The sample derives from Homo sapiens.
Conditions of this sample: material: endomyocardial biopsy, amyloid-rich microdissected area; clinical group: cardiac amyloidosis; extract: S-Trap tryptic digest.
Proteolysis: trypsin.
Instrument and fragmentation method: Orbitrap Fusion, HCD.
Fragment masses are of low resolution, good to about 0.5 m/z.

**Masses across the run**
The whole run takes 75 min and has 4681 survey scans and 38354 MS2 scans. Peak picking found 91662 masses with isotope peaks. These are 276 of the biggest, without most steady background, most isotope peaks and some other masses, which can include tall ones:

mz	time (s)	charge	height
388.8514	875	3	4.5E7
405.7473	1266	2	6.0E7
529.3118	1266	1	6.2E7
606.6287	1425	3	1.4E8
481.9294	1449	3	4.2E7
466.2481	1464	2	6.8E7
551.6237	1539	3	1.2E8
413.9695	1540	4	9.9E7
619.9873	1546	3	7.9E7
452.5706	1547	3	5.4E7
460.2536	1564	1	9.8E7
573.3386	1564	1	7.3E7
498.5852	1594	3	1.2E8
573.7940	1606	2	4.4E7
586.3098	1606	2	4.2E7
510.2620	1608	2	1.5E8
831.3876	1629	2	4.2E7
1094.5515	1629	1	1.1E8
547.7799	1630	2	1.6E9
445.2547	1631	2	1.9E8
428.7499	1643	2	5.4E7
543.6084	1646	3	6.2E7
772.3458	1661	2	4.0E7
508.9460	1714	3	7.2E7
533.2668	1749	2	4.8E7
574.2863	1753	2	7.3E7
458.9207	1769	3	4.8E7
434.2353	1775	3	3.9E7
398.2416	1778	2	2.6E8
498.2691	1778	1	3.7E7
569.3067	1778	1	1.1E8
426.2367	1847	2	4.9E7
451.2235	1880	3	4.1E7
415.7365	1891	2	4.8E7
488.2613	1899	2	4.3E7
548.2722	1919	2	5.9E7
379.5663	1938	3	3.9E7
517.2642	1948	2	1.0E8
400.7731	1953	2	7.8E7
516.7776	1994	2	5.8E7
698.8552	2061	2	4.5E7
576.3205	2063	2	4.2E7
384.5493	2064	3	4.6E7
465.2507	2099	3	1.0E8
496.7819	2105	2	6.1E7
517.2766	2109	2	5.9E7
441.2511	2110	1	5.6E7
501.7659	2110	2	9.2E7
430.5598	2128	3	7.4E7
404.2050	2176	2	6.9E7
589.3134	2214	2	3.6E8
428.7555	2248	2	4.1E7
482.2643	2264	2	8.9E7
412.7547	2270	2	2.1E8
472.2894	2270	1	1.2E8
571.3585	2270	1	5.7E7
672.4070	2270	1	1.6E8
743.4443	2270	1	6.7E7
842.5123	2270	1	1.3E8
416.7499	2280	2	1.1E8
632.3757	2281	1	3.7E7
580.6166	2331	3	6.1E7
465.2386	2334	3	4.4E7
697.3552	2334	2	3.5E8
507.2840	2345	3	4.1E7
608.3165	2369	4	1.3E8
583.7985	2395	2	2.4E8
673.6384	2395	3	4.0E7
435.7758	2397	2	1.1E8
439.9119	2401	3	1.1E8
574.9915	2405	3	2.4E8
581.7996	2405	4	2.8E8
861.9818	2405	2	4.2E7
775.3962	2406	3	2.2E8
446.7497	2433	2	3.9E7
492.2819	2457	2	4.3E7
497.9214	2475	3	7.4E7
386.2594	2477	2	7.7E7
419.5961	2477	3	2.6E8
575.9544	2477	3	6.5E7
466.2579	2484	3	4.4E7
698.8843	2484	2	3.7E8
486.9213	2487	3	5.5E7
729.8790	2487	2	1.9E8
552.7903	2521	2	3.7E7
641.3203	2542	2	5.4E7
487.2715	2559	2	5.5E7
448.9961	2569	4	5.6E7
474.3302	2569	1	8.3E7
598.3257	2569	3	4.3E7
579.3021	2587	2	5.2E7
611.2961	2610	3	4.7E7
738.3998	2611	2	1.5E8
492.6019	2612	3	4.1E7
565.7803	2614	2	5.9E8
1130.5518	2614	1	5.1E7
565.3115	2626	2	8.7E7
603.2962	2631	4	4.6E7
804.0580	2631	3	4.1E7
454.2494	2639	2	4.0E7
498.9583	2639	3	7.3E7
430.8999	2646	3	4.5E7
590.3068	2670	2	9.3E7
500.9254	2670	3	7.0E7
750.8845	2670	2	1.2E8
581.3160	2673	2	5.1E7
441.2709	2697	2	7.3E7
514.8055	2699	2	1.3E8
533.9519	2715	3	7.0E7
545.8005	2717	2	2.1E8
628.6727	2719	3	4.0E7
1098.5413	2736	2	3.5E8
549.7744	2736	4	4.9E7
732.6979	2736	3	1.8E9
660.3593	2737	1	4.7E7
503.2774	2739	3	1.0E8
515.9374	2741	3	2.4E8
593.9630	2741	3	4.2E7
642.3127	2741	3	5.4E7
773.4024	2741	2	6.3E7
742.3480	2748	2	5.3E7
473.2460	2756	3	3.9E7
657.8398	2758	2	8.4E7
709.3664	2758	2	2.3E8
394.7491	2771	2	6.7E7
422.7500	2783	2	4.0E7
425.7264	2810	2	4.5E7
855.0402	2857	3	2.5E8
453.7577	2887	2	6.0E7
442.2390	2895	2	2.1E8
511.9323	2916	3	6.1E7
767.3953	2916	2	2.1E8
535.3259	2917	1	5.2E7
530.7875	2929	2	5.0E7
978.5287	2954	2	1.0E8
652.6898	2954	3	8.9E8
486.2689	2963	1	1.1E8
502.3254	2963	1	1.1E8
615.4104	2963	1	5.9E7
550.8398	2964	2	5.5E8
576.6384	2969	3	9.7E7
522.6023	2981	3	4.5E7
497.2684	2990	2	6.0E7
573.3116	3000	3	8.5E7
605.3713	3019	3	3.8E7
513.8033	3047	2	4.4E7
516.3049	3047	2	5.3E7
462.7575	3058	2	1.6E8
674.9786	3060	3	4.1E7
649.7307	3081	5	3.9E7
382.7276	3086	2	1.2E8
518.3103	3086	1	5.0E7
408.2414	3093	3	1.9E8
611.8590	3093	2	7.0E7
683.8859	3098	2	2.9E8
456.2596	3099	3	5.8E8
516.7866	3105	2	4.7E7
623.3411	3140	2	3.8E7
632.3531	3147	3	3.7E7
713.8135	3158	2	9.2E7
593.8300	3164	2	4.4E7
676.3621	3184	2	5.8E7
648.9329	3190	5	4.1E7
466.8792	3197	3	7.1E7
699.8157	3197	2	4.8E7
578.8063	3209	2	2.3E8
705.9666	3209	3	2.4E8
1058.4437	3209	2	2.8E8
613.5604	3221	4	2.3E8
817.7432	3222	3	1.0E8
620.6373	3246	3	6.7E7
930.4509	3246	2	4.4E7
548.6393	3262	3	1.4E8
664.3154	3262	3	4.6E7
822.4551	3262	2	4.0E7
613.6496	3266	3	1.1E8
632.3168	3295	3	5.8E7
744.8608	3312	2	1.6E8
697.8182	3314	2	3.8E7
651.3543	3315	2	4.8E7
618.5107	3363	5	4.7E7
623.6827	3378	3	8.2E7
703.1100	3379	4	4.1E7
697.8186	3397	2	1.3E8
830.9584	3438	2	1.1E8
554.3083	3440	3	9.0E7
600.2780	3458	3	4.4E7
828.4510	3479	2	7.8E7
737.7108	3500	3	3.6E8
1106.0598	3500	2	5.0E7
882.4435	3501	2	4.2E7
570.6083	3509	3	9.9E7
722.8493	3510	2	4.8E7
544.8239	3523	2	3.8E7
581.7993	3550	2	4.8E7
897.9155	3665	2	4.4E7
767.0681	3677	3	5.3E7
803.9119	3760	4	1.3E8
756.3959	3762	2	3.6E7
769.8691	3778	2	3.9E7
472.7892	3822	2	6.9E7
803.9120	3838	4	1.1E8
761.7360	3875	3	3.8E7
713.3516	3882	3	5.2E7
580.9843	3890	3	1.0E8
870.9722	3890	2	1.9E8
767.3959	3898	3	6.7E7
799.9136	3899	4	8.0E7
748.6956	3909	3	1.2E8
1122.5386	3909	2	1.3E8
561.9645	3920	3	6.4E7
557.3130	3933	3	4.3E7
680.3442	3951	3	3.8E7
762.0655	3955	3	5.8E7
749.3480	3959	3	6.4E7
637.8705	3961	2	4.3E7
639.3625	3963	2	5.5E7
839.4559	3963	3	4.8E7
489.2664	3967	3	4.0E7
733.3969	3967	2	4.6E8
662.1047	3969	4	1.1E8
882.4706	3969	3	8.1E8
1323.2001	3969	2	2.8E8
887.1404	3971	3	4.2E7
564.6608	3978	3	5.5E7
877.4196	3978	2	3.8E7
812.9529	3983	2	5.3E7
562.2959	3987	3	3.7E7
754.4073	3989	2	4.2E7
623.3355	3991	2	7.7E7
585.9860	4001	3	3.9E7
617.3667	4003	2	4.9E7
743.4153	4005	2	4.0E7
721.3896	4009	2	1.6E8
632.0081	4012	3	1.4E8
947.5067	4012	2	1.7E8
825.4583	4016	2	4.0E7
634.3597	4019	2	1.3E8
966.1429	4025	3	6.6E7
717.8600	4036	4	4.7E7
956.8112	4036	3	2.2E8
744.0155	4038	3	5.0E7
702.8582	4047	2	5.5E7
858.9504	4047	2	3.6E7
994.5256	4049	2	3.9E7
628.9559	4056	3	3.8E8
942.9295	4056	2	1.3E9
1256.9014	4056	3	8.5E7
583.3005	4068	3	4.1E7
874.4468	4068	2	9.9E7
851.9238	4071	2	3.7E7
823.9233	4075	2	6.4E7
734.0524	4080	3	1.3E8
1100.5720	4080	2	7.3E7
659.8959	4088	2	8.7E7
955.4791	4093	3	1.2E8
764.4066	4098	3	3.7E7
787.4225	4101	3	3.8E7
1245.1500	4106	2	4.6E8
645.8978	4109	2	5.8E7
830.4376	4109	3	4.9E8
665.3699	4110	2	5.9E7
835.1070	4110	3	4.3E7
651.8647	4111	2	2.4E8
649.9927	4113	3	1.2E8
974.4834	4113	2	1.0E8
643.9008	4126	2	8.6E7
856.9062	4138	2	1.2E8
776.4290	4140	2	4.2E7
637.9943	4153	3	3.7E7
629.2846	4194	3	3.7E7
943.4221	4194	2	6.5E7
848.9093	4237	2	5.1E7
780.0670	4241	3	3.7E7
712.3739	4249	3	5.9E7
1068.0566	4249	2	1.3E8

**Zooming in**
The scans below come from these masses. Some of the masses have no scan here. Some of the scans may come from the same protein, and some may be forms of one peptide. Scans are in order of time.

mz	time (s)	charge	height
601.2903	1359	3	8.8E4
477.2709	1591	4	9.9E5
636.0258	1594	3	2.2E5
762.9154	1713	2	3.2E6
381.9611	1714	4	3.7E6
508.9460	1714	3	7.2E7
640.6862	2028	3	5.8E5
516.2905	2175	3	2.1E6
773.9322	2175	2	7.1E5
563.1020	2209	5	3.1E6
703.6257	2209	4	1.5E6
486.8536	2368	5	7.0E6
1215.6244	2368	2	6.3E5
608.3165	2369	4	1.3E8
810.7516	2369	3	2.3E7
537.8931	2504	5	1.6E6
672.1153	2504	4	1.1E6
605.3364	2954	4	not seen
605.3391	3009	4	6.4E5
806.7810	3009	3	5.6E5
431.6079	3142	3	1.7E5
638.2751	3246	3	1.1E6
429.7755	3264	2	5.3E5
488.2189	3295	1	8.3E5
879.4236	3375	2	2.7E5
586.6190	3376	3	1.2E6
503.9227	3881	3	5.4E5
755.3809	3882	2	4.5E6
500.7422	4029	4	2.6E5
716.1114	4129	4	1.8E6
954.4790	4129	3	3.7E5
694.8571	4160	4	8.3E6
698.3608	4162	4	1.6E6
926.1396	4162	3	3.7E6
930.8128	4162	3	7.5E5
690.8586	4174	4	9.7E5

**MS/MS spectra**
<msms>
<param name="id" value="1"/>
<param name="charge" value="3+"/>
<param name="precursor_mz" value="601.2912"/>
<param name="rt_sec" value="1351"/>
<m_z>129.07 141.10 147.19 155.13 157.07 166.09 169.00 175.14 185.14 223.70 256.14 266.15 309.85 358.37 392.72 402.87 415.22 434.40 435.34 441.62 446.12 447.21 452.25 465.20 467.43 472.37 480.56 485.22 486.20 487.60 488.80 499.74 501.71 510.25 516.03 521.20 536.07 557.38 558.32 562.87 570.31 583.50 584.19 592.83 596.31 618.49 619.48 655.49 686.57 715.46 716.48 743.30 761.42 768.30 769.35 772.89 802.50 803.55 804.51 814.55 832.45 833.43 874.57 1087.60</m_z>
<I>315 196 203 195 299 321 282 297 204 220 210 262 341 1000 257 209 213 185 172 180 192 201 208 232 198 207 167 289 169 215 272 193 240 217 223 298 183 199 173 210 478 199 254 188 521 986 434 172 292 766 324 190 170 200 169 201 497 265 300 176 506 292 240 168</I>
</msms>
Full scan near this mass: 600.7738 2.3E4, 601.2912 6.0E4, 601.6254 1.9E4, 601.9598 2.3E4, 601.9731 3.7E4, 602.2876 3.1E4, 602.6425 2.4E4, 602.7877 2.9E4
Candidate: EAM[Oxidation]RAEGAPASPPSTGTR [99%]
Explained peaks:
y1 +R 175.14
y4 +TGT 434.40
y6 +PS 618.49
y6 2+ 309.85
y7 +P 715.46
y7 2+ 358.37
y8 +S 802.50
b7 761.42
b8 +A 832.45
b9 2+ +P 465.20
b11 +AS 1087.60
b12 2+ +P 592.83
b17 2+ 814.55
b5-H2O 557.38
y5 or y11 2+ 521.20
y6 13C 619.48
y7 13C 716.48
y8 13C 803.55
b8 13C 833.43

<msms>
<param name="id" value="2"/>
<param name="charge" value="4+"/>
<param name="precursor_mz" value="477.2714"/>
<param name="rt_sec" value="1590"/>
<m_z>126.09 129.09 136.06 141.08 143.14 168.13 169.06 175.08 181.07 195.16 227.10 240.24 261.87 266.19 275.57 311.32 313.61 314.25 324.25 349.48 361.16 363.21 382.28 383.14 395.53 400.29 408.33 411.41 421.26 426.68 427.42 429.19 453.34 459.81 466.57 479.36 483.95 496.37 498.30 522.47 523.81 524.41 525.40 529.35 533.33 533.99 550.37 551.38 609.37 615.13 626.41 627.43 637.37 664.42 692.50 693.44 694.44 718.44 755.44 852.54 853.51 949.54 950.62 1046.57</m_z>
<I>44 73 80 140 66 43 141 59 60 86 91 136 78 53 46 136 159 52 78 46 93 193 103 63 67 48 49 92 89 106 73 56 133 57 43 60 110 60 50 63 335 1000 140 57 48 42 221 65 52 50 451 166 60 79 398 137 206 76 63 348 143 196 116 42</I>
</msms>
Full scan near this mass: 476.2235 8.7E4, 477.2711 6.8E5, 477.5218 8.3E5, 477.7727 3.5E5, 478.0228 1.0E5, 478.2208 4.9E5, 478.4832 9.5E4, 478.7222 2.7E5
Candidate: AAPK[Methyl]AAPAPAPPPEPERPK [85%]
Explained peaks:
y3 +RPK 400.29
y4 +E 529.35
y5 +P 626.41
y6 +E 755.44
y7 +P 852.54
y8 +P 949.54
y9 +P 1046.57
y9 2+ 523.81
b2 +AA 143.14
b3 +P 240.24
b4 +K[Methyl] 382.28
b5 +A 453.34
b6 +A 524.41
b7 2+ +P 311.32
b8 +A 692.50
b9 2+ +P 395.53
y5-NH3 609.37
a6 496.37
b5 2+ or y2-NH3 227.10
y10-H2O 2+ or y16-H2O 3+ 550.37
b6 13C 525.40
y5 13C 627.43
b8 13C 693.44
y7 13C 853.51
y8 13C 950.62

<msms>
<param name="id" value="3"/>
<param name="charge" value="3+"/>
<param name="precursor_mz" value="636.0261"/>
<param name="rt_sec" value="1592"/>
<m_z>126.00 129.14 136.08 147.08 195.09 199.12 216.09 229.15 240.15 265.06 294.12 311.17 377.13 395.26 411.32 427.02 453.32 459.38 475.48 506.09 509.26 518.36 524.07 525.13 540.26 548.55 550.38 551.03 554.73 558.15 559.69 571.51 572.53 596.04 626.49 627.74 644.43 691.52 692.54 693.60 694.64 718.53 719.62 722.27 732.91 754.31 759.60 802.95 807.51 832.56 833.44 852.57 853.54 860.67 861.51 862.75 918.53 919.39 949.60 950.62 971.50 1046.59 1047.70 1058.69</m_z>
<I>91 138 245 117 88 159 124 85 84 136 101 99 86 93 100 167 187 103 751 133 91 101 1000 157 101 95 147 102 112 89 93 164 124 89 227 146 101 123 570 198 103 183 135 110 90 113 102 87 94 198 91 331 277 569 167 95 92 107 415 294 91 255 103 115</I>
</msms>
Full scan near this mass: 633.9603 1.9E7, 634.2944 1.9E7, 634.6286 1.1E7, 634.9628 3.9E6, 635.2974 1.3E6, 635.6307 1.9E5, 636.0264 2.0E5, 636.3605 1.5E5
Same neutral mass as scan 2, in a different charge state and at about the same time. Shared peaks include scan 2's b5, b8, b9 2+, y5, y7, y8, y9 and y9 2+.
Candidate: AAPK[Methyl]AAPAPAPPPEPERPK [85%]
Explained peaks:
y1 +K 147.08
y5 626.49
y7 +PE 852.57
y7 2+ 427.02
y8 +P 949.60
y8 2+ 475.48
y9 +P 1046.59
y9 2+ 524.07
y10 2+ +A 559.69
b3 +AAP 240.15
b5 +K[Methyl]A 453.32
b8 +APA 692.54
b9 2+ +P 395.26
b10 +A 860.67
b8 13C 693.60
b10 13C 861.51
y8 13C 950.62
y9 13C 1047.70

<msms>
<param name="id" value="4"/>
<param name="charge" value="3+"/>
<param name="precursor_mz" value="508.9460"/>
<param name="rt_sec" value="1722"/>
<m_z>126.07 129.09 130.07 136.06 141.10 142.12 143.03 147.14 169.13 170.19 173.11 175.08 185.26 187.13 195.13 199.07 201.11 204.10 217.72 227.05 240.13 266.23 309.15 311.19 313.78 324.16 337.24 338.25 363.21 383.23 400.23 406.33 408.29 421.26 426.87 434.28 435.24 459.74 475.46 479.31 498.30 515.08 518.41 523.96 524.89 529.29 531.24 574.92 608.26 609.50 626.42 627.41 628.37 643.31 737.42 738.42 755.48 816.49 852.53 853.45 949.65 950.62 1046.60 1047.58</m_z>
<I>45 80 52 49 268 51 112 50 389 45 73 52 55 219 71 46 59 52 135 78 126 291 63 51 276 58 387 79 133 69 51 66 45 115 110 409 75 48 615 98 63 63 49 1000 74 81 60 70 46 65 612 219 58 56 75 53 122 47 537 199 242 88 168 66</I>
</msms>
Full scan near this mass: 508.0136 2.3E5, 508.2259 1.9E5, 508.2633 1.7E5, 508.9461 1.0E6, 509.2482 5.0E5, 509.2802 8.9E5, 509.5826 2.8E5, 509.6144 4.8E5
Compared with scan 3, the neutral mass is about 381.24 Da lighter. The peaks in common include that scan's y1, y5, y7, y7 2+, y8, y8 2+, y9 and y9 2+. Shifted by that mass: scan 3's b8 to 311.19 (b4 here), b10 to 479.31 (b6 here).
Candidate: AAPAPAPPPEPERPK [99%]
Explained peaks:
y1 +K 147.14
y3 +RP 400.23
y4 +E 529.29
y5 +P 626.42
y5 2+ 313.78
y6 +E 755.48
y7 +P 852.53
y7 2+ 426.87
y8 +P 949.65
y8 2+ 475.46
y9 +P 1046.60
y9 2+ 523.96
y12 2+ +APA 643.31
b2 +AA 143.03
b3 +P 240.13
b4 +A 311.19
b5 +P 408.29
b6 +A 479.31
b8 2+ +PP 337.24
y6-H2O 737.42
y5 13C 627.41
y7 13C 853.45
y8 13C 950.62
y9 13C 1047.58

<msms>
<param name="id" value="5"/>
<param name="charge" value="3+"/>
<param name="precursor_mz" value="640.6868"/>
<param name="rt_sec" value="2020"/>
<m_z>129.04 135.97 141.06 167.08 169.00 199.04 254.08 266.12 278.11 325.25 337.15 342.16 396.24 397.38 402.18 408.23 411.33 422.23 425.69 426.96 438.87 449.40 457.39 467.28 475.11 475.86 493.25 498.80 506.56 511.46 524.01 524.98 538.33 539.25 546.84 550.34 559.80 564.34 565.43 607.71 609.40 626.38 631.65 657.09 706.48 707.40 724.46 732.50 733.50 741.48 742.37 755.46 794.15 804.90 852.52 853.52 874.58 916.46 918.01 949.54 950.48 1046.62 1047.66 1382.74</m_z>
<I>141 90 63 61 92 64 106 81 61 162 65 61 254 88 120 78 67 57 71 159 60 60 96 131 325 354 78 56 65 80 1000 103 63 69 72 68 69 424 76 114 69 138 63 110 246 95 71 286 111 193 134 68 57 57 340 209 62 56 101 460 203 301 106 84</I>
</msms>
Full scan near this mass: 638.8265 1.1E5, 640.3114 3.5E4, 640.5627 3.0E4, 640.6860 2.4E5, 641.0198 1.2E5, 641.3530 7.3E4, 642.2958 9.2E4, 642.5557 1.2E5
Relative to scan 2, the neutral mass is about 13.98 Da heavier. The peaks in common include scan 2's y5, y6, y7, y8, y9 and y9 2+. Shifted by that mass, divided by the ion's charge: that scan's b4 to 396.24, b5 to 467.28, b6 to 538.33, b8 to 706.48, b9 2+ to 402.18.
Candidate: [Formyl]-AAPKAAPAPAPPPEPERPK [75%]
Explained peaks:
y5 626.38
y6 +E 755.46
y7 +P 852.52
y7 2+ 426.96
y8 +P 949.54
y8 2+ 475.11
y9 +P 1046.62
y9 2+ 524.01
y13 1382.74
b4 396.24
b5 +A 467.28
b6 +A 538.33
b8 +PA 706.48
b9 2+ +P 402.18
b10 +A 874.58
y1-H2O 129.04
y5-NH3 609.40
y10-H2O 2+ 550.34
y11 2+ or y18 3+ 607.71
b4 13C 397.38
b8 13C 707.40
y7 13C 853.52
y8 13C 950.48
y9 13C 1047.66

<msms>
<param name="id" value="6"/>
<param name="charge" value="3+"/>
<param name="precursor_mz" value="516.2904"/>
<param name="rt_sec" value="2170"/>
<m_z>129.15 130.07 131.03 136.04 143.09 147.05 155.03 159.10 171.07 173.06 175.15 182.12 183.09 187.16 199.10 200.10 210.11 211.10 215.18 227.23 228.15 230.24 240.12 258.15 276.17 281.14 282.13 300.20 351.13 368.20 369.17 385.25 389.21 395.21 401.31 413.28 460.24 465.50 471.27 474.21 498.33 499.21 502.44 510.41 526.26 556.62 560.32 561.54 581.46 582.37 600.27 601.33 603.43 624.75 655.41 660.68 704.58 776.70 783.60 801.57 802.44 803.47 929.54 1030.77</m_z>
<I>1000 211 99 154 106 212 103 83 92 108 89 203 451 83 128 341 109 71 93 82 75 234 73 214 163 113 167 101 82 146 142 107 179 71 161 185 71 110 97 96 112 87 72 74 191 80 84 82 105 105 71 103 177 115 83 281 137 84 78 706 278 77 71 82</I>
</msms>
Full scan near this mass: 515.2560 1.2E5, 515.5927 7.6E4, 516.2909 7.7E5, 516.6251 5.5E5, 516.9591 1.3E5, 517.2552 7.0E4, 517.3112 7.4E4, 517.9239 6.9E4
Candidate: QVASMTKPTTIIEK [99%]
Explained peaks:
y1 +K 147.05
y2 +E 276.17
y3 +I 389.21
y4 +I 502.44
y5 +T 603.43
y6 +T 704.58
y7 +P 801.57
y7 2+ 401.31
y8 +K 929.54
y8 2+ 465.50
y9 +T 1030.77
y10 2+ +M 581.46
y11 2+ +S 624.75
y12 2+ +A 660.68
y1-H2O 129.15
y2-H2O 258.15
y7-H2O 783.60
b2-H2O 210.11
b3-H2O 281.14
b3-NH3 282.13
b4-H2O 368.20
b6-H2O 600.27
b6-NH3 601.33
b8-H2O 2+ 413.28
a2 200.10
precursor-H2O 3+ 510.41
y7 13C 802.44

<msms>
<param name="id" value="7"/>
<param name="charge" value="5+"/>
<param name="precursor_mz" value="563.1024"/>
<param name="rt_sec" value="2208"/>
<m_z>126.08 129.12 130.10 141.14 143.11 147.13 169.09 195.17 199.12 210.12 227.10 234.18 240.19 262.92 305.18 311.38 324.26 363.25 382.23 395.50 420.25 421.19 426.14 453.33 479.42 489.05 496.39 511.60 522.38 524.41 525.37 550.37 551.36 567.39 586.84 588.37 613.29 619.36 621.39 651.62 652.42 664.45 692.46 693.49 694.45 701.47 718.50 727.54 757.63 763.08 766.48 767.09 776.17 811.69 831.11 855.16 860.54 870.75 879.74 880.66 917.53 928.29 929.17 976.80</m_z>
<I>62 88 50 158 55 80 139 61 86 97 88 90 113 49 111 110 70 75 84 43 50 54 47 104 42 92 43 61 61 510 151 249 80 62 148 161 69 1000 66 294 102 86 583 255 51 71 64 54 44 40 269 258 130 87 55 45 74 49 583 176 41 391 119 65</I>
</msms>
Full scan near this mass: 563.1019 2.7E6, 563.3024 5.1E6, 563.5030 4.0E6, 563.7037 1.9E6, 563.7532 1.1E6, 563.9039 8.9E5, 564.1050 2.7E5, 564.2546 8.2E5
Compared with scan 2, this peptide measures about 905.42 Da heavier. The peaks in common include that scan's b2, b3, b4, b5, b6, b7 2+ and b8.
Candidate: AAPK[Methyl]AAPAPAPPPEPERPKEVEFDASK [85%]
Explained peaks:
y1 +K 147.13
y2 +S 234.18
y3 +A 305.18
y4 +D 420.25
y13 2+ 766.48
y14 2+ +E 831.11
y15 2+ +P 879.74
y15 3+ 586.84
y16 2+ +P 928.29
y16 3+ 619.36
y17 3+ +P 651.62
b2 +AA 143.11
b3 +P 240.19
b4 +K[Methyl] 382.23
b5 +A 453.33
b5 2+ 227.10
b6 +A 524.41
b7 +P 621.39
b7 2+ 311.38
b8 +A 692.46
b10 +PA 860.54
b11 2+ +P 479.42
y1-H2O 129.12
y5-NH3 550.37
a6 496.39
a8 664.45
b6 13C 525.37
y5-NH3 13C 551.36
b8 13C 693.49

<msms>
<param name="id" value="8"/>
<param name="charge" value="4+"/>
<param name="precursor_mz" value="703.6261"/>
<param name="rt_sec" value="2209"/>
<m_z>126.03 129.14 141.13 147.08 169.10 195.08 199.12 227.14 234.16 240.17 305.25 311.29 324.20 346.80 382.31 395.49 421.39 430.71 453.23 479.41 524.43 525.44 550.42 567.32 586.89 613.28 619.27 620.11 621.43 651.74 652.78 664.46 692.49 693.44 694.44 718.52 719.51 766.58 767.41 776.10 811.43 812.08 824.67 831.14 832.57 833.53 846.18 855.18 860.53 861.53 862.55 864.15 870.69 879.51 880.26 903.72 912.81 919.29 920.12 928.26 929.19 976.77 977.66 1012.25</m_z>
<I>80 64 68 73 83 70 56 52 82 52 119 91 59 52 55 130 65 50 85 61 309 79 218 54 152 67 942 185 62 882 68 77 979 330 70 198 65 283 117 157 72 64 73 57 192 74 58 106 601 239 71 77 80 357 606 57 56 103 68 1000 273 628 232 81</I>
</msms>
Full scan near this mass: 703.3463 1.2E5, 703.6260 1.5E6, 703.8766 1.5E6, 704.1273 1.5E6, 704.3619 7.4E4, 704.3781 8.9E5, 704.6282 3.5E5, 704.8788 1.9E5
Same neutral mass as scan 7, in a different charge state and at about the same time. The peaks in common include that scan's y3, y13 2+, y14 2+, y15 2+, y15 3+, y16 2+, y16 3+ and y17 3+.
Candidate: AAPK[Methyl]AAPAPAPPPEPERPKEVEFDASK [85%]
Explained peaks:
y1 +K 147.08
y2 +S 234.16
y3 +A 305.25
y5 +FD 567.32
y13 2+ 766.58
y14 2+ +E 831.14
y15 2+ +P 879.51
y15 3+ 586.89
y16 2+ +P 928.26
y16 3+ 619.27
y17 2+ +P 976.77
y17 3+ 651.74
y18 2+ +A 1012.25
b3 +AAP 240.17
b4 +K[Methyl] 382.31
b5 +A 453.23
b6 +A 524.43
b7 +P 621.43
b7 2+ 311.29
b8 +A 692.49
b8 2+ 346.80
b9 2+ +P 395.49
b10 +A 860.53
b11 2+ +P 479.41
y1-H2O 129.14
y5-NH3 550.42
y15-H2O 2+ 870.69
b6 13C 525.44
b8 13C 693.44
b10 13C 861.53

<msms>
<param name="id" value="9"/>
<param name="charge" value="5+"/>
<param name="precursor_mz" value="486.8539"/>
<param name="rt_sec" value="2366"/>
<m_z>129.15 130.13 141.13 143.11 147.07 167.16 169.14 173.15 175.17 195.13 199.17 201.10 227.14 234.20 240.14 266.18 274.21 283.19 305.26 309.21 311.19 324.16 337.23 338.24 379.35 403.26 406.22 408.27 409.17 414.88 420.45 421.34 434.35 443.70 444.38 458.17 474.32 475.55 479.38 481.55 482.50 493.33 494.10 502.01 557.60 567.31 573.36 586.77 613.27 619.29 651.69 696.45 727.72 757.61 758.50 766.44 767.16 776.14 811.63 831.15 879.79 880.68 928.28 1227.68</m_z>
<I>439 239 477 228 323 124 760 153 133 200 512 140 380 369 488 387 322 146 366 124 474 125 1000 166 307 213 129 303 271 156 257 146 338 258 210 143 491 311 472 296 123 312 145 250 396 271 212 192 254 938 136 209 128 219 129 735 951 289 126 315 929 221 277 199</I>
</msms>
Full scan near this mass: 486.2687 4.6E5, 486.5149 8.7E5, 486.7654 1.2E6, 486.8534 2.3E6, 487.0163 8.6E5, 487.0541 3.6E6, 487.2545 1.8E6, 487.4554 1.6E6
Against scan 4, this peptide measures about 905.42 Da heavier. Shared peaks include that scan's b2, b3, b4, b5, b6 and y1. Shifted by that mass, divided by the ion's charge: that scan's y5 2+ to 766.44 (y13 2+ here), y7 2+ to 879.79 (y15 2+ here), y8 2+ to 928.28 (y16 2+ here).
Candidate: AAPAPAPPPEPERPKEVEFDASK [99%]
Explained peaks:
y1 +K 147.07
y2 +S 234.20
y3 +A 305.26
y5 +FD 567.31
y6 +E 696.45
y13 2+ 766.44
y14 2+ +E 831.15
y15 2+ +P 879.79
y15 3+ 586.77
y16 2+ +P 928.28
y16 3+ 619.29
y17 3+ +P 651.69
b2 +AA 143.11
b3 +P 240.14
b4 +A 311.19
b5 +P 408.27
b6 +A 479.38
y1-H2O 129.15
y4-NH3 403.26
a4 283.19
y13-H2O 2+ or y21-H2O 3+ 757.61

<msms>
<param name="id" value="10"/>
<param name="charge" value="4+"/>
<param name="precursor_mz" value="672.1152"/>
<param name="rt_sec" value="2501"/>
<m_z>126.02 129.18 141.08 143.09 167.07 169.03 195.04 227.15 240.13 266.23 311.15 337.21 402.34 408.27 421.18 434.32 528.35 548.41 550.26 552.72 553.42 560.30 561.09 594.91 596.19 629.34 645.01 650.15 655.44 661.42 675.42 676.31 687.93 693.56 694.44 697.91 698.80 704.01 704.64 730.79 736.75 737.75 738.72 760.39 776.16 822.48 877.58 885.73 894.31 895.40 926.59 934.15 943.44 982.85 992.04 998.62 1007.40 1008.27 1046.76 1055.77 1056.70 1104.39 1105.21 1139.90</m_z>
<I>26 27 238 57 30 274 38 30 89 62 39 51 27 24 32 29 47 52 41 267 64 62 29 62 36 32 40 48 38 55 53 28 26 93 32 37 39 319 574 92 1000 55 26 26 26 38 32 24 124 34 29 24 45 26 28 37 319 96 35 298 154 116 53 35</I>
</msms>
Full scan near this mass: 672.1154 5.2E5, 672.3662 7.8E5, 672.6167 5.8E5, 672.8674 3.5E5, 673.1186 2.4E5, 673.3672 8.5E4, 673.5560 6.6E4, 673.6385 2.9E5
Candidate: unassigned

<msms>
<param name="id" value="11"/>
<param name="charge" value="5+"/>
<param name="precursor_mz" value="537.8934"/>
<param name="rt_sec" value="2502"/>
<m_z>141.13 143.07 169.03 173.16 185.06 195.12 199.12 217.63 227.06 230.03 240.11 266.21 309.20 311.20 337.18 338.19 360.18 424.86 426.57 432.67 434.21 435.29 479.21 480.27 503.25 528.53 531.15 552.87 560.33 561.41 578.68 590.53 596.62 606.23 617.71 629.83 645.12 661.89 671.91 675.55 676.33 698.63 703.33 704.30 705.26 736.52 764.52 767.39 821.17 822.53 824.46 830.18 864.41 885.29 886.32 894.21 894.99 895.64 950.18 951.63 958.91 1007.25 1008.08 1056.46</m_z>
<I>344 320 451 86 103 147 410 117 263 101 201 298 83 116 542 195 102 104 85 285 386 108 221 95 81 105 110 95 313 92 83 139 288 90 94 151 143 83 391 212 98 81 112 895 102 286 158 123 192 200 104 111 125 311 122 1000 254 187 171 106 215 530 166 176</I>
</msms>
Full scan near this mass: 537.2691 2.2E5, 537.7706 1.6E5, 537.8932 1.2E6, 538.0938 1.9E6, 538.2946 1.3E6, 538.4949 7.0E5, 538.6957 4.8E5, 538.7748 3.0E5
Against scan 9, the neutral mass is about 255.20 Da heavier. Recurring here: that scan's b2, b3, b4 and b6. Moved by the same mass, divided by the ion's charge: scan 9's y3 to 560.33 (y5 here), y5 to 822.53 (y7 here), y6 to 951.63 (y8 here), y13 2+ to 894.21 (y15 2+ here), y15 2+ to 1007.25 (y17 2+ here).
Candidate: AAPAPAPPPEPERPKEVEFDASK[Methyl]IK [75%]; or AAPAPAPPPEPERPKEVEFDASKIK[Methyl] [5%]
Explained peaks (top candidate):
y5 560.33
y7 +FD 822.53
y8 +E 951.63
y15 2+ 894.21
y15 3+ 596.62
y17 2+ +PE 1007.25
y17 3+ 671.91
y18 3+ +P 704.30
b2 +AA 143.07
b3 +P 240.11
b4 +A 311.20
b6 +PA 479.21
b8 2+ +PP 337.18
b6 13C 480.27
y5 13C 561.41

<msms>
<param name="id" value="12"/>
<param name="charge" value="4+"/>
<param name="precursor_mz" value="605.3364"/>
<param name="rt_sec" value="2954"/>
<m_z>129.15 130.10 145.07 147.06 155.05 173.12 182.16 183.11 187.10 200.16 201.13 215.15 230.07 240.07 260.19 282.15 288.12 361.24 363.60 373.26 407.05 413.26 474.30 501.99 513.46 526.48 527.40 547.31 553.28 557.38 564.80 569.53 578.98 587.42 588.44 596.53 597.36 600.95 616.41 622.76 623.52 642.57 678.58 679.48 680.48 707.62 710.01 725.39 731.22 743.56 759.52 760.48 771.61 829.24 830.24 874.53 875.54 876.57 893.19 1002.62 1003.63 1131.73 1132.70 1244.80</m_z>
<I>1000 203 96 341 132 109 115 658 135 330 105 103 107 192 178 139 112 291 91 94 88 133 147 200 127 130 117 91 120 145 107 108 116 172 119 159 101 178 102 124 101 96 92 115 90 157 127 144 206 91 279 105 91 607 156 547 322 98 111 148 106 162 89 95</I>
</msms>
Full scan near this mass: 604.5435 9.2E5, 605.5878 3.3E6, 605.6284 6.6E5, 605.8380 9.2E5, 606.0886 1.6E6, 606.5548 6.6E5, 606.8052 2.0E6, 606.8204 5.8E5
Candidate: QVASM[Oxidation]TKPTTIIEKN[Deamidated]GDILTLK [95%]
Explained peaks:
y1 +K 147.06
y2 +L 260.19
y3 +T 361.24
y4 +L 474.30
y5 +I 587.42
y7 +GD 759.52
y8 +N[Deamidated] 874.53
y9 +K 1002.62
y9 2+ 501.99
y10 +E 1131.73
y11 +I 1244.80
y12 2+ +I 679.48
y15 2+ +PTT 829.24
y16 2+ +K 893.19
y1-H2O 129.15
y14-H2O 2+ 771.61
b3-NH3 282.15
b11-H2O 2+ 578.98
a2 200.16
precursor-H2O 4+ 600.95
y7 13C 760.48
y8 13C 875.54
y9 13C 1003.63
y10 13C 1132.70

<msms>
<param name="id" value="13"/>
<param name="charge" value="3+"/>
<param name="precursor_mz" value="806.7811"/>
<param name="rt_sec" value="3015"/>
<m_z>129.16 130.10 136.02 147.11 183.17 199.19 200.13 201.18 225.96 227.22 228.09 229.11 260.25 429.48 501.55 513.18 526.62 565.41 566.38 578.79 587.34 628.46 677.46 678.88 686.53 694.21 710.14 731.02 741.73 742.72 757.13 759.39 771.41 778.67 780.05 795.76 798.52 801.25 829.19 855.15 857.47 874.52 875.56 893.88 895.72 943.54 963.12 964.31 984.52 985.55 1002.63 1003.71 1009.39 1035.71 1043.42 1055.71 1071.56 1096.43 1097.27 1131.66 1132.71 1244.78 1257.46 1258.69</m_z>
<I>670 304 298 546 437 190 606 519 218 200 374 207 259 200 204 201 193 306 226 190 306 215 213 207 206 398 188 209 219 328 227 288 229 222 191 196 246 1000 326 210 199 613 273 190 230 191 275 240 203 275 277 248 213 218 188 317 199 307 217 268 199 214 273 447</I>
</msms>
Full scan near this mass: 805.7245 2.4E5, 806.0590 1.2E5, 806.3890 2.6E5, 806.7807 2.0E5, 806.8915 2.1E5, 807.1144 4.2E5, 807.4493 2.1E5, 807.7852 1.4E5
Same neutral mass as scan 12, at another charge. The peaks in common include scan 12's y2, y5, y7, y8, y9, y10, y11 and y15 2+.
Candidate: QVASM[Oxidation]TKPTTIIEKN[Deamidated]GDILTLK [95%]
Explained peaks:
y1 +K 147.11
y2 +L 260.25
y5 +ILT 587.34
y7 +GD 759.39
y8 +N[Deamidated] 874.52
y9 +K 1002.63
y10 +E 1131.66
y11 +I 1244.78
y15 2+ 829.19
y20 2+ 1096.43
b2 +QV 228.09
y1-H2O 129.16
y8-NH3 857.47
y9-H2O 984.52
y9-NH3 985.55
y14-H2O 2+ 771.41
b10-H2O 1043.42
b11-H2O 2+ 578.79
a2 200.13
y17 2+ or b9-NH3 943.54
y8 13C 875.56
y10 13C 1132.71

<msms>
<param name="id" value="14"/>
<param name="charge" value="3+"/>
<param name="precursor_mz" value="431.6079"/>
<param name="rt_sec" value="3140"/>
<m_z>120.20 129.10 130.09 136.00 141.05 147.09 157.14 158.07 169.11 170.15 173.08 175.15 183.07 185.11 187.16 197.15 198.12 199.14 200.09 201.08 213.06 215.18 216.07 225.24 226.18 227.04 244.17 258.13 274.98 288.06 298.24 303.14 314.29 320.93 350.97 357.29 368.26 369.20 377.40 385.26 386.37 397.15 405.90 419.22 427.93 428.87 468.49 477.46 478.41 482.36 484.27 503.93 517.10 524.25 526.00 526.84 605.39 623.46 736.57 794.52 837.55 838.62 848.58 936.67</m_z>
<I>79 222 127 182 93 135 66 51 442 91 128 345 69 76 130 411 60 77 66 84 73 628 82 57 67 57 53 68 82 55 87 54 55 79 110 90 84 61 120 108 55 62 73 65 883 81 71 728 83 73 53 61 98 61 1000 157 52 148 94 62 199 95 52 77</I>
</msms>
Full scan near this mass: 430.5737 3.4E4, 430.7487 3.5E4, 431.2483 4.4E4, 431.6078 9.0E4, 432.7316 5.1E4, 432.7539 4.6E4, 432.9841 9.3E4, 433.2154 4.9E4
Candidate: ELPVTLVRPLR [99%]
Explained peaks:
y1 +R 175.15
y2 +L 288.06
y3 +P 385.26
y5 2+ +VR 320.93
y6 2+ +L 377.40
y7 2+ +T 427.93
y8 2+ +V 477.46
y9 2+ +P 526.00
y9 3+ 350.97
y1-H2O 157.14
y7-NH3 837.55
a2 215.18
y7-NH3 13C 838.62

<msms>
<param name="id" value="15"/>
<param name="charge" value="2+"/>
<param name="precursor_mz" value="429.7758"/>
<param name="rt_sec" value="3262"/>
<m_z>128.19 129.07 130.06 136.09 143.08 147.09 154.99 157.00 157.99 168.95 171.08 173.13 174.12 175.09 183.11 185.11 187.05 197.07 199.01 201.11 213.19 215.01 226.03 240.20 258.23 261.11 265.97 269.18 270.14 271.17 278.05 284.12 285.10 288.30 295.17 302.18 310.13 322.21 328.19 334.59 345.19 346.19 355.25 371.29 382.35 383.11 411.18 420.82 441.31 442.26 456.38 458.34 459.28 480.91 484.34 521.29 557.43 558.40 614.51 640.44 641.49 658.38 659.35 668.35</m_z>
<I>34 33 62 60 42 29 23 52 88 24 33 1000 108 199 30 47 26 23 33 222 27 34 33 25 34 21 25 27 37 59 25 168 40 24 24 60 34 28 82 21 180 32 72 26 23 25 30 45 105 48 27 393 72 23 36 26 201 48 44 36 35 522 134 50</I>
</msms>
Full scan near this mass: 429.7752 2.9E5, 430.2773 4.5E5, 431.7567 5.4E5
Candidate: SLTVLGLR [99%]
Explained peaks:
y1 +R 175.09
y3 +GL 345.19
y4 +L 458.34
y5 +V 557.43
y6 +T 658.38
b2 +SL 201.11
b3 +T 302.18
y1-NH3 157.99
y2-H2O 270.14
y2-NH3 271.17
y3-NH3 328.19
y4-NH3 441.31
y6-H2O 640.44
b2-H2O 183.11
b3-H2O 284.12
a2 173.13
y4 13C 459.28
y5 13C 558.40
y6 13C 659.35

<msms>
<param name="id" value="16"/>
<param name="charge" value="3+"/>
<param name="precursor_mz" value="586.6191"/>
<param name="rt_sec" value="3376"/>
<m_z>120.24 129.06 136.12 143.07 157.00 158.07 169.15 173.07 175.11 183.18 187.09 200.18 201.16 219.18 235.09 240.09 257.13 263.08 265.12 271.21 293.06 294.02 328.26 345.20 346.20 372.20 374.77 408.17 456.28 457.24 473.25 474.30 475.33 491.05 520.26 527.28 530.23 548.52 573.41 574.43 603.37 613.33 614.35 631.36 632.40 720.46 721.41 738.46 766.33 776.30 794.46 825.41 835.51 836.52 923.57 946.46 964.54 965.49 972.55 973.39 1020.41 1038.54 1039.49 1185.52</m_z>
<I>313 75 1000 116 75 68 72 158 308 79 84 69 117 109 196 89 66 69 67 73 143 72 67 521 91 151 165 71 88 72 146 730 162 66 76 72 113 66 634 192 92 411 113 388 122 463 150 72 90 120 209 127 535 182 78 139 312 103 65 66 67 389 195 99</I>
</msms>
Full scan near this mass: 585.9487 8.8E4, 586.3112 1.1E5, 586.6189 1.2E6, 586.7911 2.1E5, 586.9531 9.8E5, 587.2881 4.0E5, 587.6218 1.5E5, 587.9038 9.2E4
Candidate: NK[Methyl]DTGTYEDFVEGLR [85%]
Explained peaks:
y1 +R 175.11
y3 +GL 345.20
y4 +E 474.30
y5 +V 573.41
y6 +F 720.46
y7 +D 835.51
y8 +E 964.54
b2 +NK[Methyl] 257.13
b2 2+ 129.06
b3 +D 372.20
b4 +T 473.25
b5 +G 530.23
b6 +T 631.36
b7 +Y 794.46
b8 +E 923.57
b9 +D 1038.54
b10 +F 1185.52
y2-NH3 271.21
y3-NH3 328.26
b2-NH3 240.09
b6-H2O 613.33
b9-H2O 1020.41
a6 603.37
b4-NH3 or y4-H2O 456.28
Imm-F 120.24
Imm-Y 136.12
y4 13C 475.33
y5 13C 574.43
b6 13C 632.40
y6 13C 721.41
y7 13C 836.52
y8 13C 965.49
b9 13C 1039.49

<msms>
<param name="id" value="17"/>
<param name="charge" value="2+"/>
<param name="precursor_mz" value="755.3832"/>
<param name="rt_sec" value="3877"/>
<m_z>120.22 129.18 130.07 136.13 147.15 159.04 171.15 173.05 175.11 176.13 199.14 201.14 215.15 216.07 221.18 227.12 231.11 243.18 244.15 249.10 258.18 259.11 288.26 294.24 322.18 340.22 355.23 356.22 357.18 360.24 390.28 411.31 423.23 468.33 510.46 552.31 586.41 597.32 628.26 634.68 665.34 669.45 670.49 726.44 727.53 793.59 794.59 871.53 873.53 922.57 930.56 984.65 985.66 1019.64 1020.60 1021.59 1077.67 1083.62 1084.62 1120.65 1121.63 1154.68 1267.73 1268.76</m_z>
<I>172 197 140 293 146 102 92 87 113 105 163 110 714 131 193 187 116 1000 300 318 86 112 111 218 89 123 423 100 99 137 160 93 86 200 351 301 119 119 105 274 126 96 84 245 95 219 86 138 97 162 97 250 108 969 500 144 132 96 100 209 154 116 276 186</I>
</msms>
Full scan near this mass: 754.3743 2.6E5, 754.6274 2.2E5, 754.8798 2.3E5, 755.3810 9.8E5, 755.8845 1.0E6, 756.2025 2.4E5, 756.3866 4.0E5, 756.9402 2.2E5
Candidate: IEFTPEQIEEFK [99%]
Explained peaks:
y1 +K 147.15
y2 +F 294.24
y3 +E 423.23
y4 +E 552.31
y5 +I 665.34
y6 +Q 793.59
y7 +E 922.57
y8 +P 1019.64
y8 2+ 510.46
y9 +T 1120.65
y10 +F 1267.73
y10 2+ 634.68
b2 +IE 243.18
b3 +F 390.28
y1-H2O 129.18
a2 215.15
a8 930.56
Imm-F 120.22
y6 13C 794.59
y8 13C 1020.60
y9 13C 1121.63
y10 13C 1268.76

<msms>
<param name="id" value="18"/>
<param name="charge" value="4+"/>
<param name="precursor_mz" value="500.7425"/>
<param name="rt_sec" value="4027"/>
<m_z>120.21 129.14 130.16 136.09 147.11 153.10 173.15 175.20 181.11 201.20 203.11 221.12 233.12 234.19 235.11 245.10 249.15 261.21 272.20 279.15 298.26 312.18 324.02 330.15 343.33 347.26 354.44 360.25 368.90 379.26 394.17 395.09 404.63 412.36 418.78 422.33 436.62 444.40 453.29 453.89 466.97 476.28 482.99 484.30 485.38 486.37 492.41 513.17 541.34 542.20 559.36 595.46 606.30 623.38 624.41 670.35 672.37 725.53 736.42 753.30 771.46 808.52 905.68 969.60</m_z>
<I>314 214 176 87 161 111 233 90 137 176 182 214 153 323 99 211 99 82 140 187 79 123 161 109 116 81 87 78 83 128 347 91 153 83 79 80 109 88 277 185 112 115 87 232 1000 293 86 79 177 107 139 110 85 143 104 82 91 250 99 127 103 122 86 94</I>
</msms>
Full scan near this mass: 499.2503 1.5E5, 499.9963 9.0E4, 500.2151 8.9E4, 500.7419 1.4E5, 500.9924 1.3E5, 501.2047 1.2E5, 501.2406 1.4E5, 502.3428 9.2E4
Candidate: MM[Oxidation]DFETFLPM[Oxidation]LQHISK [70%]; or M[Oxidation]MDFETFLPM[Oxidation]LQHISK [30%]
Explained peaks (top candidate):
y1 +K 147.11
y2 +S 234.19
y3 +I 347.26
y4 +H 484.30
y6 +LQ 725.53
y8 +PM[Oxidation] 969.60
y8 2+ 485.38
b2 +MM[Oxidation] 279.15
b3 +D 394.17
b5 +FE 670.35
y1-H2O 129.14
b6-H2O 753.30
a4 513.17
Imm-F 120.21
b3 13C 395.09

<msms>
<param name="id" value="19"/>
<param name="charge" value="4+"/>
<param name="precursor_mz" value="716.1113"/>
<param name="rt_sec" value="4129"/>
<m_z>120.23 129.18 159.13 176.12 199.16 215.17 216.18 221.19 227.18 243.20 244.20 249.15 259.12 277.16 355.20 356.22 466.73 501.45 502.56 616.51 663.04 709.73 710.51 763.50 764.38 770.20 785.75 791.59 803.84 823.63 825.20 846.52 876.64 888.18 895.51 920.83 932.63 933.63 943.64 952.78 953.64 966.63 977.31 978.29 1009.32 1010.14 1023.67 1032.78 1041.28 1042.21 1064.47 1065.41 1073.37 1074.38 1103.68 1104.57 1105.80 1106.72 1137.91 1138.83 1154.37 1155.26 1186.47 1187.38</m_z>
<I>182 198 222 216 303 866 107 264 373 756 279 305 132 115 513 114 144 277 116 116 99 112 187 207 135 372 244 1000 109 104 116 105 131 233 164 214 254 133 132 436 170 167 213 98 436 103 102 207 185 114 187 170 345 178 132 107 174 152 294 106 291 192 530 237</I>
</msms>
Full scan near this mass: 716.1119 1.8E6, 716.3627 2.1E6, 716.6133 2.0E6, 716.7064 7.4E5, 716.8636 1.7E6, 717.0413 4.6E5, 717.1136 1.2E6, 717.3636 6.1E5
Candidate: IEFTPEQIEEFKEAFM[Oxidation]LFDRTPK [99%]
Explained peaks:
y4 501.45
y5 +D 616.51
y6 +F 763.50
y7 +L 876.64
y8 +M[Oxidation] 1023.67
y13 2+ 823.63
y14 2+ +E 888.18
y15 2+ +E 952.78
y16 2+ +I 1009.32
y17 2+ +Q 1073.37
y18 2+ +E 1137.91
y19 2+ +P 1186.47
b2 +IE 243.20
b14 2+ 846.52
y1-H2O 129.18
y2-NH3 227.18
b17-H2O 2+ 1041.28
a2 215.17
Imm-F 120.23
y4 13C 502.56

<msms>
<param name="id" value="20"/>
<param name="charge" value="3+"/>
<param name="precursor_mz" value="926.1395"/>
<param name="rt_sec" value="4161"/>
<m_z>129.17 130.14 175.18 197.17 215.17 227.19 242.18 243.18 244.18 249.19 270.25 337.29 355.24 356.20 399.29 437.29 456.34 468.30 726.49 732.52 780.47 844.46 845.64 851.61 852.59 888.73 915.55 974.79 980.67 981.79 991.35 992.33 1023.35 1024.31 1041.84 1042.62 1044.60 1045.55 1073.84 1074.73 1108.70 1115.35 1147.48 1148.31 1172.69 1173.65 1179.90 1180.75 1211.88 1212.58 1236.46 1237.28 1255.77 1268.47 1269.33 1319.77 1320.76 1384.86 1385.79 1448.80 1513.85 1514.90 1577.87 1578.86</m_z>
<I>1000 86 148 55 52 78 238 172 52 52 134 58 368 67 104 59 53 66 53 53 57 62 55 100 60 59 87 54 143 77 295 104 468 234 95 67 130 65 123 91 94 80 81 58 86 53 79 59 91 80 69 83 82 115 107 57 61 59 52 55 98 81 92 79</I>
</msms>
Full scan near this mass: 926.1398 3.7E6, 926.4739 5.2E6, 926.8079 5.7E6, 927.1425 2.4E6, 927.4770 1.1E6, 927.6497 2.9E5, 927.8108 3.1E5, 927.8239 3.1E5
Candidate: IKIEFTPEQIEEFKEAFM[Oxidation]LFDR [99%]
Explained peaks:
y1 +R 175.18
y3 +FD 437.29
y6 +FM[Oxidation]L 844.46
y7 +A 915.55
y8 +E 1044.60
y9 +K 1172.69
y10 +F 1319.77
y11 +E 1448.80
y12 +E 1577.87
y15 2+ +EQI 974.79
y16 2+ +P 1023.35
y17 2+ +T 1073.84
y18 2+ +F 1147.48
y19 2+ +E 1211.88
y20 2+ +I 1268.47
b2 +IK 242.18
b3 +I 355.24
b6 +EFT 732.52
y12-H2O 2+ 780.47
b3-H2O 337.29
b3 13C 356.20
y8 13C 1045.55
y9 13C 1173.65
y12 13C 1578.86

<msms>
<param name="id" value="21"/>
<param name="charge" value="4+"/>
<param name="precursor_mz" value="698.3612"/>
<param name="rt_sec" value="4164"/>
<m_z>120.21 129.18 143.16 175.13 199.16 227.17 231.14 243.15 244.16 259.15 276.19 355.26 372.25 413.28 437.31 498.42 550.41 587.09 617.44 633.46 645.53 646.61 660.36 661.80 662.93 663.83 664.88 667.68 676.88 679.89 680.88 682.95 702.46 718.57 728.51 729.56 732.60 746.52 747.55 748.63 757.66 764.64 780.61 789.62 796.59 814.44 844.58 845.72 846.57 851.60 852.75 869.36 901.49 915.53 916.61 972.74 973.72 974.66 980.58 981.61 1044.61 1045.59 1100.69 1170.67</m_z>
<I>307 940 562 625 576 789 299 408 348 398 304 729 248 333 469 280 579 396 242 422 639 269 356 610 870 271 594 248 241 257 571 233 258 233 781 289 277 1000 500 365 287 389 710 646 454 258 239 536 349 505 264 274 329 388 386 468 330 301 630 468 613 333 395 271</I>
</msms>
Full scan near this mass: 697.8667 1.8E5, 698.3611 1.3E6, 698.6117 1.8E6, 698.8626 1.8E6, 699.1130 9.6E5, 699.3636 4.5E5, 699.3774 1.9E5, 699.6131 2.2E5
Compared with scan 20, the neutral mass is about 14.02 Da heavier. Recurring here: that scan's y1, y3, y6, y7 and y8. Moved by the same mass: that scan's b6 to 746.52.
Candidate: IK[Methyl]IEFTPEQIEEFKEAFM[Oxidation]LFDR [65%]; or IKIE[Methyl]FTPEQIEEFKEAFM[Oxidation]LFDR [20%]
Explained peaks (top candidate):
y1 +R 175.13
y3 +FD 437.31
y4 +L 550.41
y6 +FM[Oxidation] 844.58
y7 +A 915.53
y8 +E 1044.61
y12 2+ 789.62
b4 498.42
b5 +F 645.53
b6 +T 746.52
b8 +PE 972.74
b9 +Q 1100.69
a5 617.44
a6 718.57
Imm-F 120.21
b5 13C 646.61
b6 13C 747.55
b8 13C 973.72
y8 13C 1045.59

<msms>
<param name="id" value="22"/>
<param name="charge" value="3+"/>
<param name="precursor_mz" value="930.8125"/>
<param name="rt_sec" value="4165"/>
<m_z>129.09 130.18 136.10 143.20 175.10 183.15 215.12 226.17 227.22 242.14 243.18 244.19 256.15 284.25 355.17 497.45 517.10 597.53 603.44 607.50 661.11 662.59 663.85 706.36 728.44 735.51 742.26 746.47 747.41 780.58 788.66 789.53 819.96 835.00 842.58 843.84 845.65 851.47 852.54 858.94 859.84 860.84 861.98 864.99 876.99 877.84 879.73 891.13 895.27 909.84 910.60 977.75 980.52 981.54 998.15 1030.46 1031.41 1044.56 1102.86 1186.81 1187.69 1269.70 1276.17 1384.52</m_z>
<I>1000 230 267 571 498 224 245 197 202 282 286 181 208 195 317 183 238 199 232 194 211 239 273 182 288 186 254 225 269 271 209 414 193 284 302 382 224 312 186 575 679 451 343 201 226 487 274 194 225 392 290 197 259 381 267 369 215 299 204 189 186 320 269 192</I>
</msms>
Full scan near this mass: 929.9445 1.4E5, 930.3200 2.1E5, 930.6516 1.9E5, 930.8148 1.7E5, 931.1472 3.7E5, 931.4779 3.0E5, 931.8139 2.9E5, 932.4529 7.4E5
Candidate: IK[Methyl]IEFTPEQIEEFKEAFM[Oxidation]LFDR [15%]; or IKIE[Methyl]FTPEQIEEFKEAFM[Oxidation]LFDR [10%]; or IKIEFTPEQIEEFK[Methyl]EAFM[Oxidation]LFDR [5%]
Explained peaks (top candidate):
y1 +R 175.10
y8 1044.56
y12 2+ 789.53
y14 2+ +QI 909.84
b2 +IK[Methyl] 256.15
b2 2+ 129.09
b6 746.47
y12-H2O 2+ 780.58
b6-H2O 728.44
b14-H2O 2+ 864.99

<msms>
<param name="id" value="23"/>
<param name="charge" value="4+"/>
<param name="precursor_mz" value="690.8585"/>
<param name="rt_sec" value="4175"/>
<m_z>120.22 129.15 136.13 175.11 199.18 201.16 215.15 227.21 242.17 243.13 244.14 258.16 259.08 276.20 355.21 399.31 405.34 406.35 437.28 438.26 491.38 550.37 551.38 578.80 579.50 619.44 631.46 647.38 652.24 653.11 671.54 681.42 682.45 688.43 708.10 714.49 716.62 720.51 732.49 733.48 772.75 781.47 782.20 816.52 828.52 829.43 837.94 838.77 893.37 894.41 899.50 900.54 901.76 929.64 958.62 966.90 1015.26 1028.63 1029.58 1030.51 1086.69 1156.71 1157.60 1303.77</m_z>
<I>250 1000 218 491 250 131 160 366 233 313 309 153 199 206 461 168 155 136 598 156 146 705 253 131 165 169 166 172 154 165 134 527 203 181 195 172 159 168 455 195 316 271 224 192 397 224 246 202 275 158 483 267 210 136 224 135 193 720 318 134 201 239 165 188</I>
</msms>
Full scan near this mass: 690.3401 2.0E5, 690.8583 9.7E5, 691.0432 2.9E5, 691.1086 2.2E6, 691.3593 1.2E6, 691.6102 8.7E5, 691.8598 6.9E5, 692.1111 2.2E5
Relative to scan 20, this peptide measures about 15.99 Da lighter. Shared peaks include scan 20's b2, b3, b6, y1 and y3. Moved by the same mass: scan 20's y6 to 828.52, y7 to 899.50, y8 to 1028.63, y9 to 1156.71, y10 to 1303.77.
Candidate: IKIEFTPEQIEEFKEAFMLFDR [99%]
Explained peaks:
y1 +R 175.11
y3 +FD 437.28
y4 +L 550.37
y5 +M 681.42
y6 +F 828.52
y7 +A 899.50
y8 +E 1028.63
y9 +K 1156.71
y10 +F 1303.77
y12 2+ +EE 781.47
y13 2+ +I 837.94
y16 2+ +PEQ 1015.26
b2 +IK 242.17
b3 +I 355.21
b4 2+ +E 243.13
b5 +F 631.46
b6 +T 732.49
b8 +PE 958.62
b9 +Q 1086.69
y11-H2O 2+ 708.10
b6-H2O 714.49
b12-H2O 2+ 720.51
y9 2+ or b14 3+ 578.80
y15 2+ or b16 2+ 966.90
Imm-F 120.22
y3 13C 438.26
y4 13C 551.38
y5 13C 682.45
b6 13C 733.48
y7 13C 900.54
y8 13C 1029.58
y9 13C 1157.60

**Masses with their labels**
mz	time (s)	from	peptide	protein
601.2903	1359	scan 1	EAM[Oxidation]RAEGAPASPPSTGTR	OBSCN
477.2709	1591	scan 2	AAPK[Methyl]AAPAPAPPPEPERPK	MYL3
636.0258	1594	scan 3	AAPK[Methyl]AAPAPAPPPEPERPK	MYL3
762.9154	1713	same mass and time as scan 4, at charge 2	AAPAPAPPPEPERPK	MYL3
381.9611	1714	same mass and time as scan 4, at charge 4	AAPAPAPPPEPERPK	MYL3
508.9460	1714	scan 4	AAPAPAPPPEPERPK	MYL3
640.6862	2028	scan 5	[Formyl]-AAPKAAPAPAPPPEPERPK (uncertain)	MYL3, if the peptide is right
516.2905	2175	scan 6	QVASMTKPTTIIEK	FABP3
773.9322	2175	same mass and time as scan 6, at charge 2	QVASMTKPTTIIEK	FABP3
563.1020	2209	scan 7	AAPK[Methyl]AAPAPAPPPEPERPKEVEFDASK	MYL3
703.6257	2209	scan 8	AAPK[Methyl]AAPAPAPPPEPERPKEVEFDASK	MYL3
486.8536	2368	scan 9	AAPAPAPPPEPERPKEVEFDASK	MYL3
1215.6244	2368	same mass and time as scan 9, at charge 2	AAPAPAPPPEPERPKEVEFDASK	MYL3
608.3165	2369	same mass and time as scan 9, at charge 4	AAPAPAPPPEPERPKEVEFDASK	MYL3
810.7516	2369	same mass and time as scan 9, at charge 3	AAPAPAPPPEPERPKEVEFDASK	MYL3
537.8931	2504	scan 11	AAPAPAPPPEPERPKEVEFDASK[Methyl]IK (uncertain)	MYL3, if the peptide is right
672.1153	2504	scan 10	not assigned	-
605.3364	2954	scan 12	QVASM[Oxidation]TKPTTIIEKN[Deamidated]GDILTLK	FABP3
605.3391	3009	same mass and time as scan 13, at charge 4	QVASM[Oxidation]TKPTTIIEKN[Deamidated]GDILTLK	FABP3
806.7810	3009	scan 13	QVASM[Oxidation]TKPTTIIEKN[Deamidated]GDILTLK	FABP3
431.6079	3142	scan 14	ELPVTLVRPLR	OBSCN
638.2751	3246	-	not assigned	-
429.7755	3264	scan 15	SLTVLGLR	OBSCN (or a close relative)
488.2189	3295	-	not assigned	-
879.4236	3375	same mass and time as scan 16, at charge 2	NK[Methyl]DTGTYEDFVEGLR	MYL3
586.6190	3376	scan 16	NK[Methyl]DTGTYEDFVEGLR	MYL3
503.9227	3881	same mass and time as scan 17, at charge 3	IEFTPEQIEEFK	MYL3
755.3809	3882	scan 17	IEFTPEQIEEFK	MYL3
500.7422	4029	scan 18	MM[Oxidation]DFETFLPM[Oxidation]LQHISK (site uncertain)	MYL3
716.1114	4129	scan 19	IEFTPEQIEEFKEAFM[Oxidation]LFDRTPK	MYL3
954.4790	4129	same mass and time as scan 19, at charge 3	IEFTPEQIEEFKEAFM[Oxidation]LFDRTPK	MYL3
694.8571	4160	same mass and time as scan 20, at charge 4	IKIEFTPEQIEEFKEAFM[Oxidation]LFDR	MYL3
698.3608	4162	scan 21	IK[Methyl]IEFTPEQIEEFKEAFM[Oxidation]LFDR (site uncertain)	MYL3
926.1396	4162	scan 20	IKIEFTPEQIEEFKEAFM[Oxidation]LFDR	MYL3
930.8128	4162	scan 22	IK[Methyl]IEFTPEQIEEFKEAFM[Oxidation]LFDR (only a guess)	MYL3, if the peptide is right
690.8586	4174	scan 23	IKIEFTPEQIEEFKEAFMLFDR	MYL3

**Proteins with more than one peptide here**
- Scans 1, 14 and 15: 3 peptides of Obscurin (OBSCN, Q5VST9). These scans cover residues 228-245, 1864-1871 and 2287-2297 of its 7968 residues. 1 of the peptides could also come from a close relative.
- Scans 2, 3, 4, 7, 8, 9, 16, 17, 18, 19, 20, 21 and 23: 9 peptides of Myosin light chain 3 (MYL3, P08590). These scans cover residues 15-66 and 108-138 of its 195 residues. Scans 5, 11 and 22 may belong here too.
- Scans 6, 12 and 13: 2 peptides of Fatty acid-binding protein, heart (FABP3, P05413). These scans cover residues 32-53 of its 133 residues.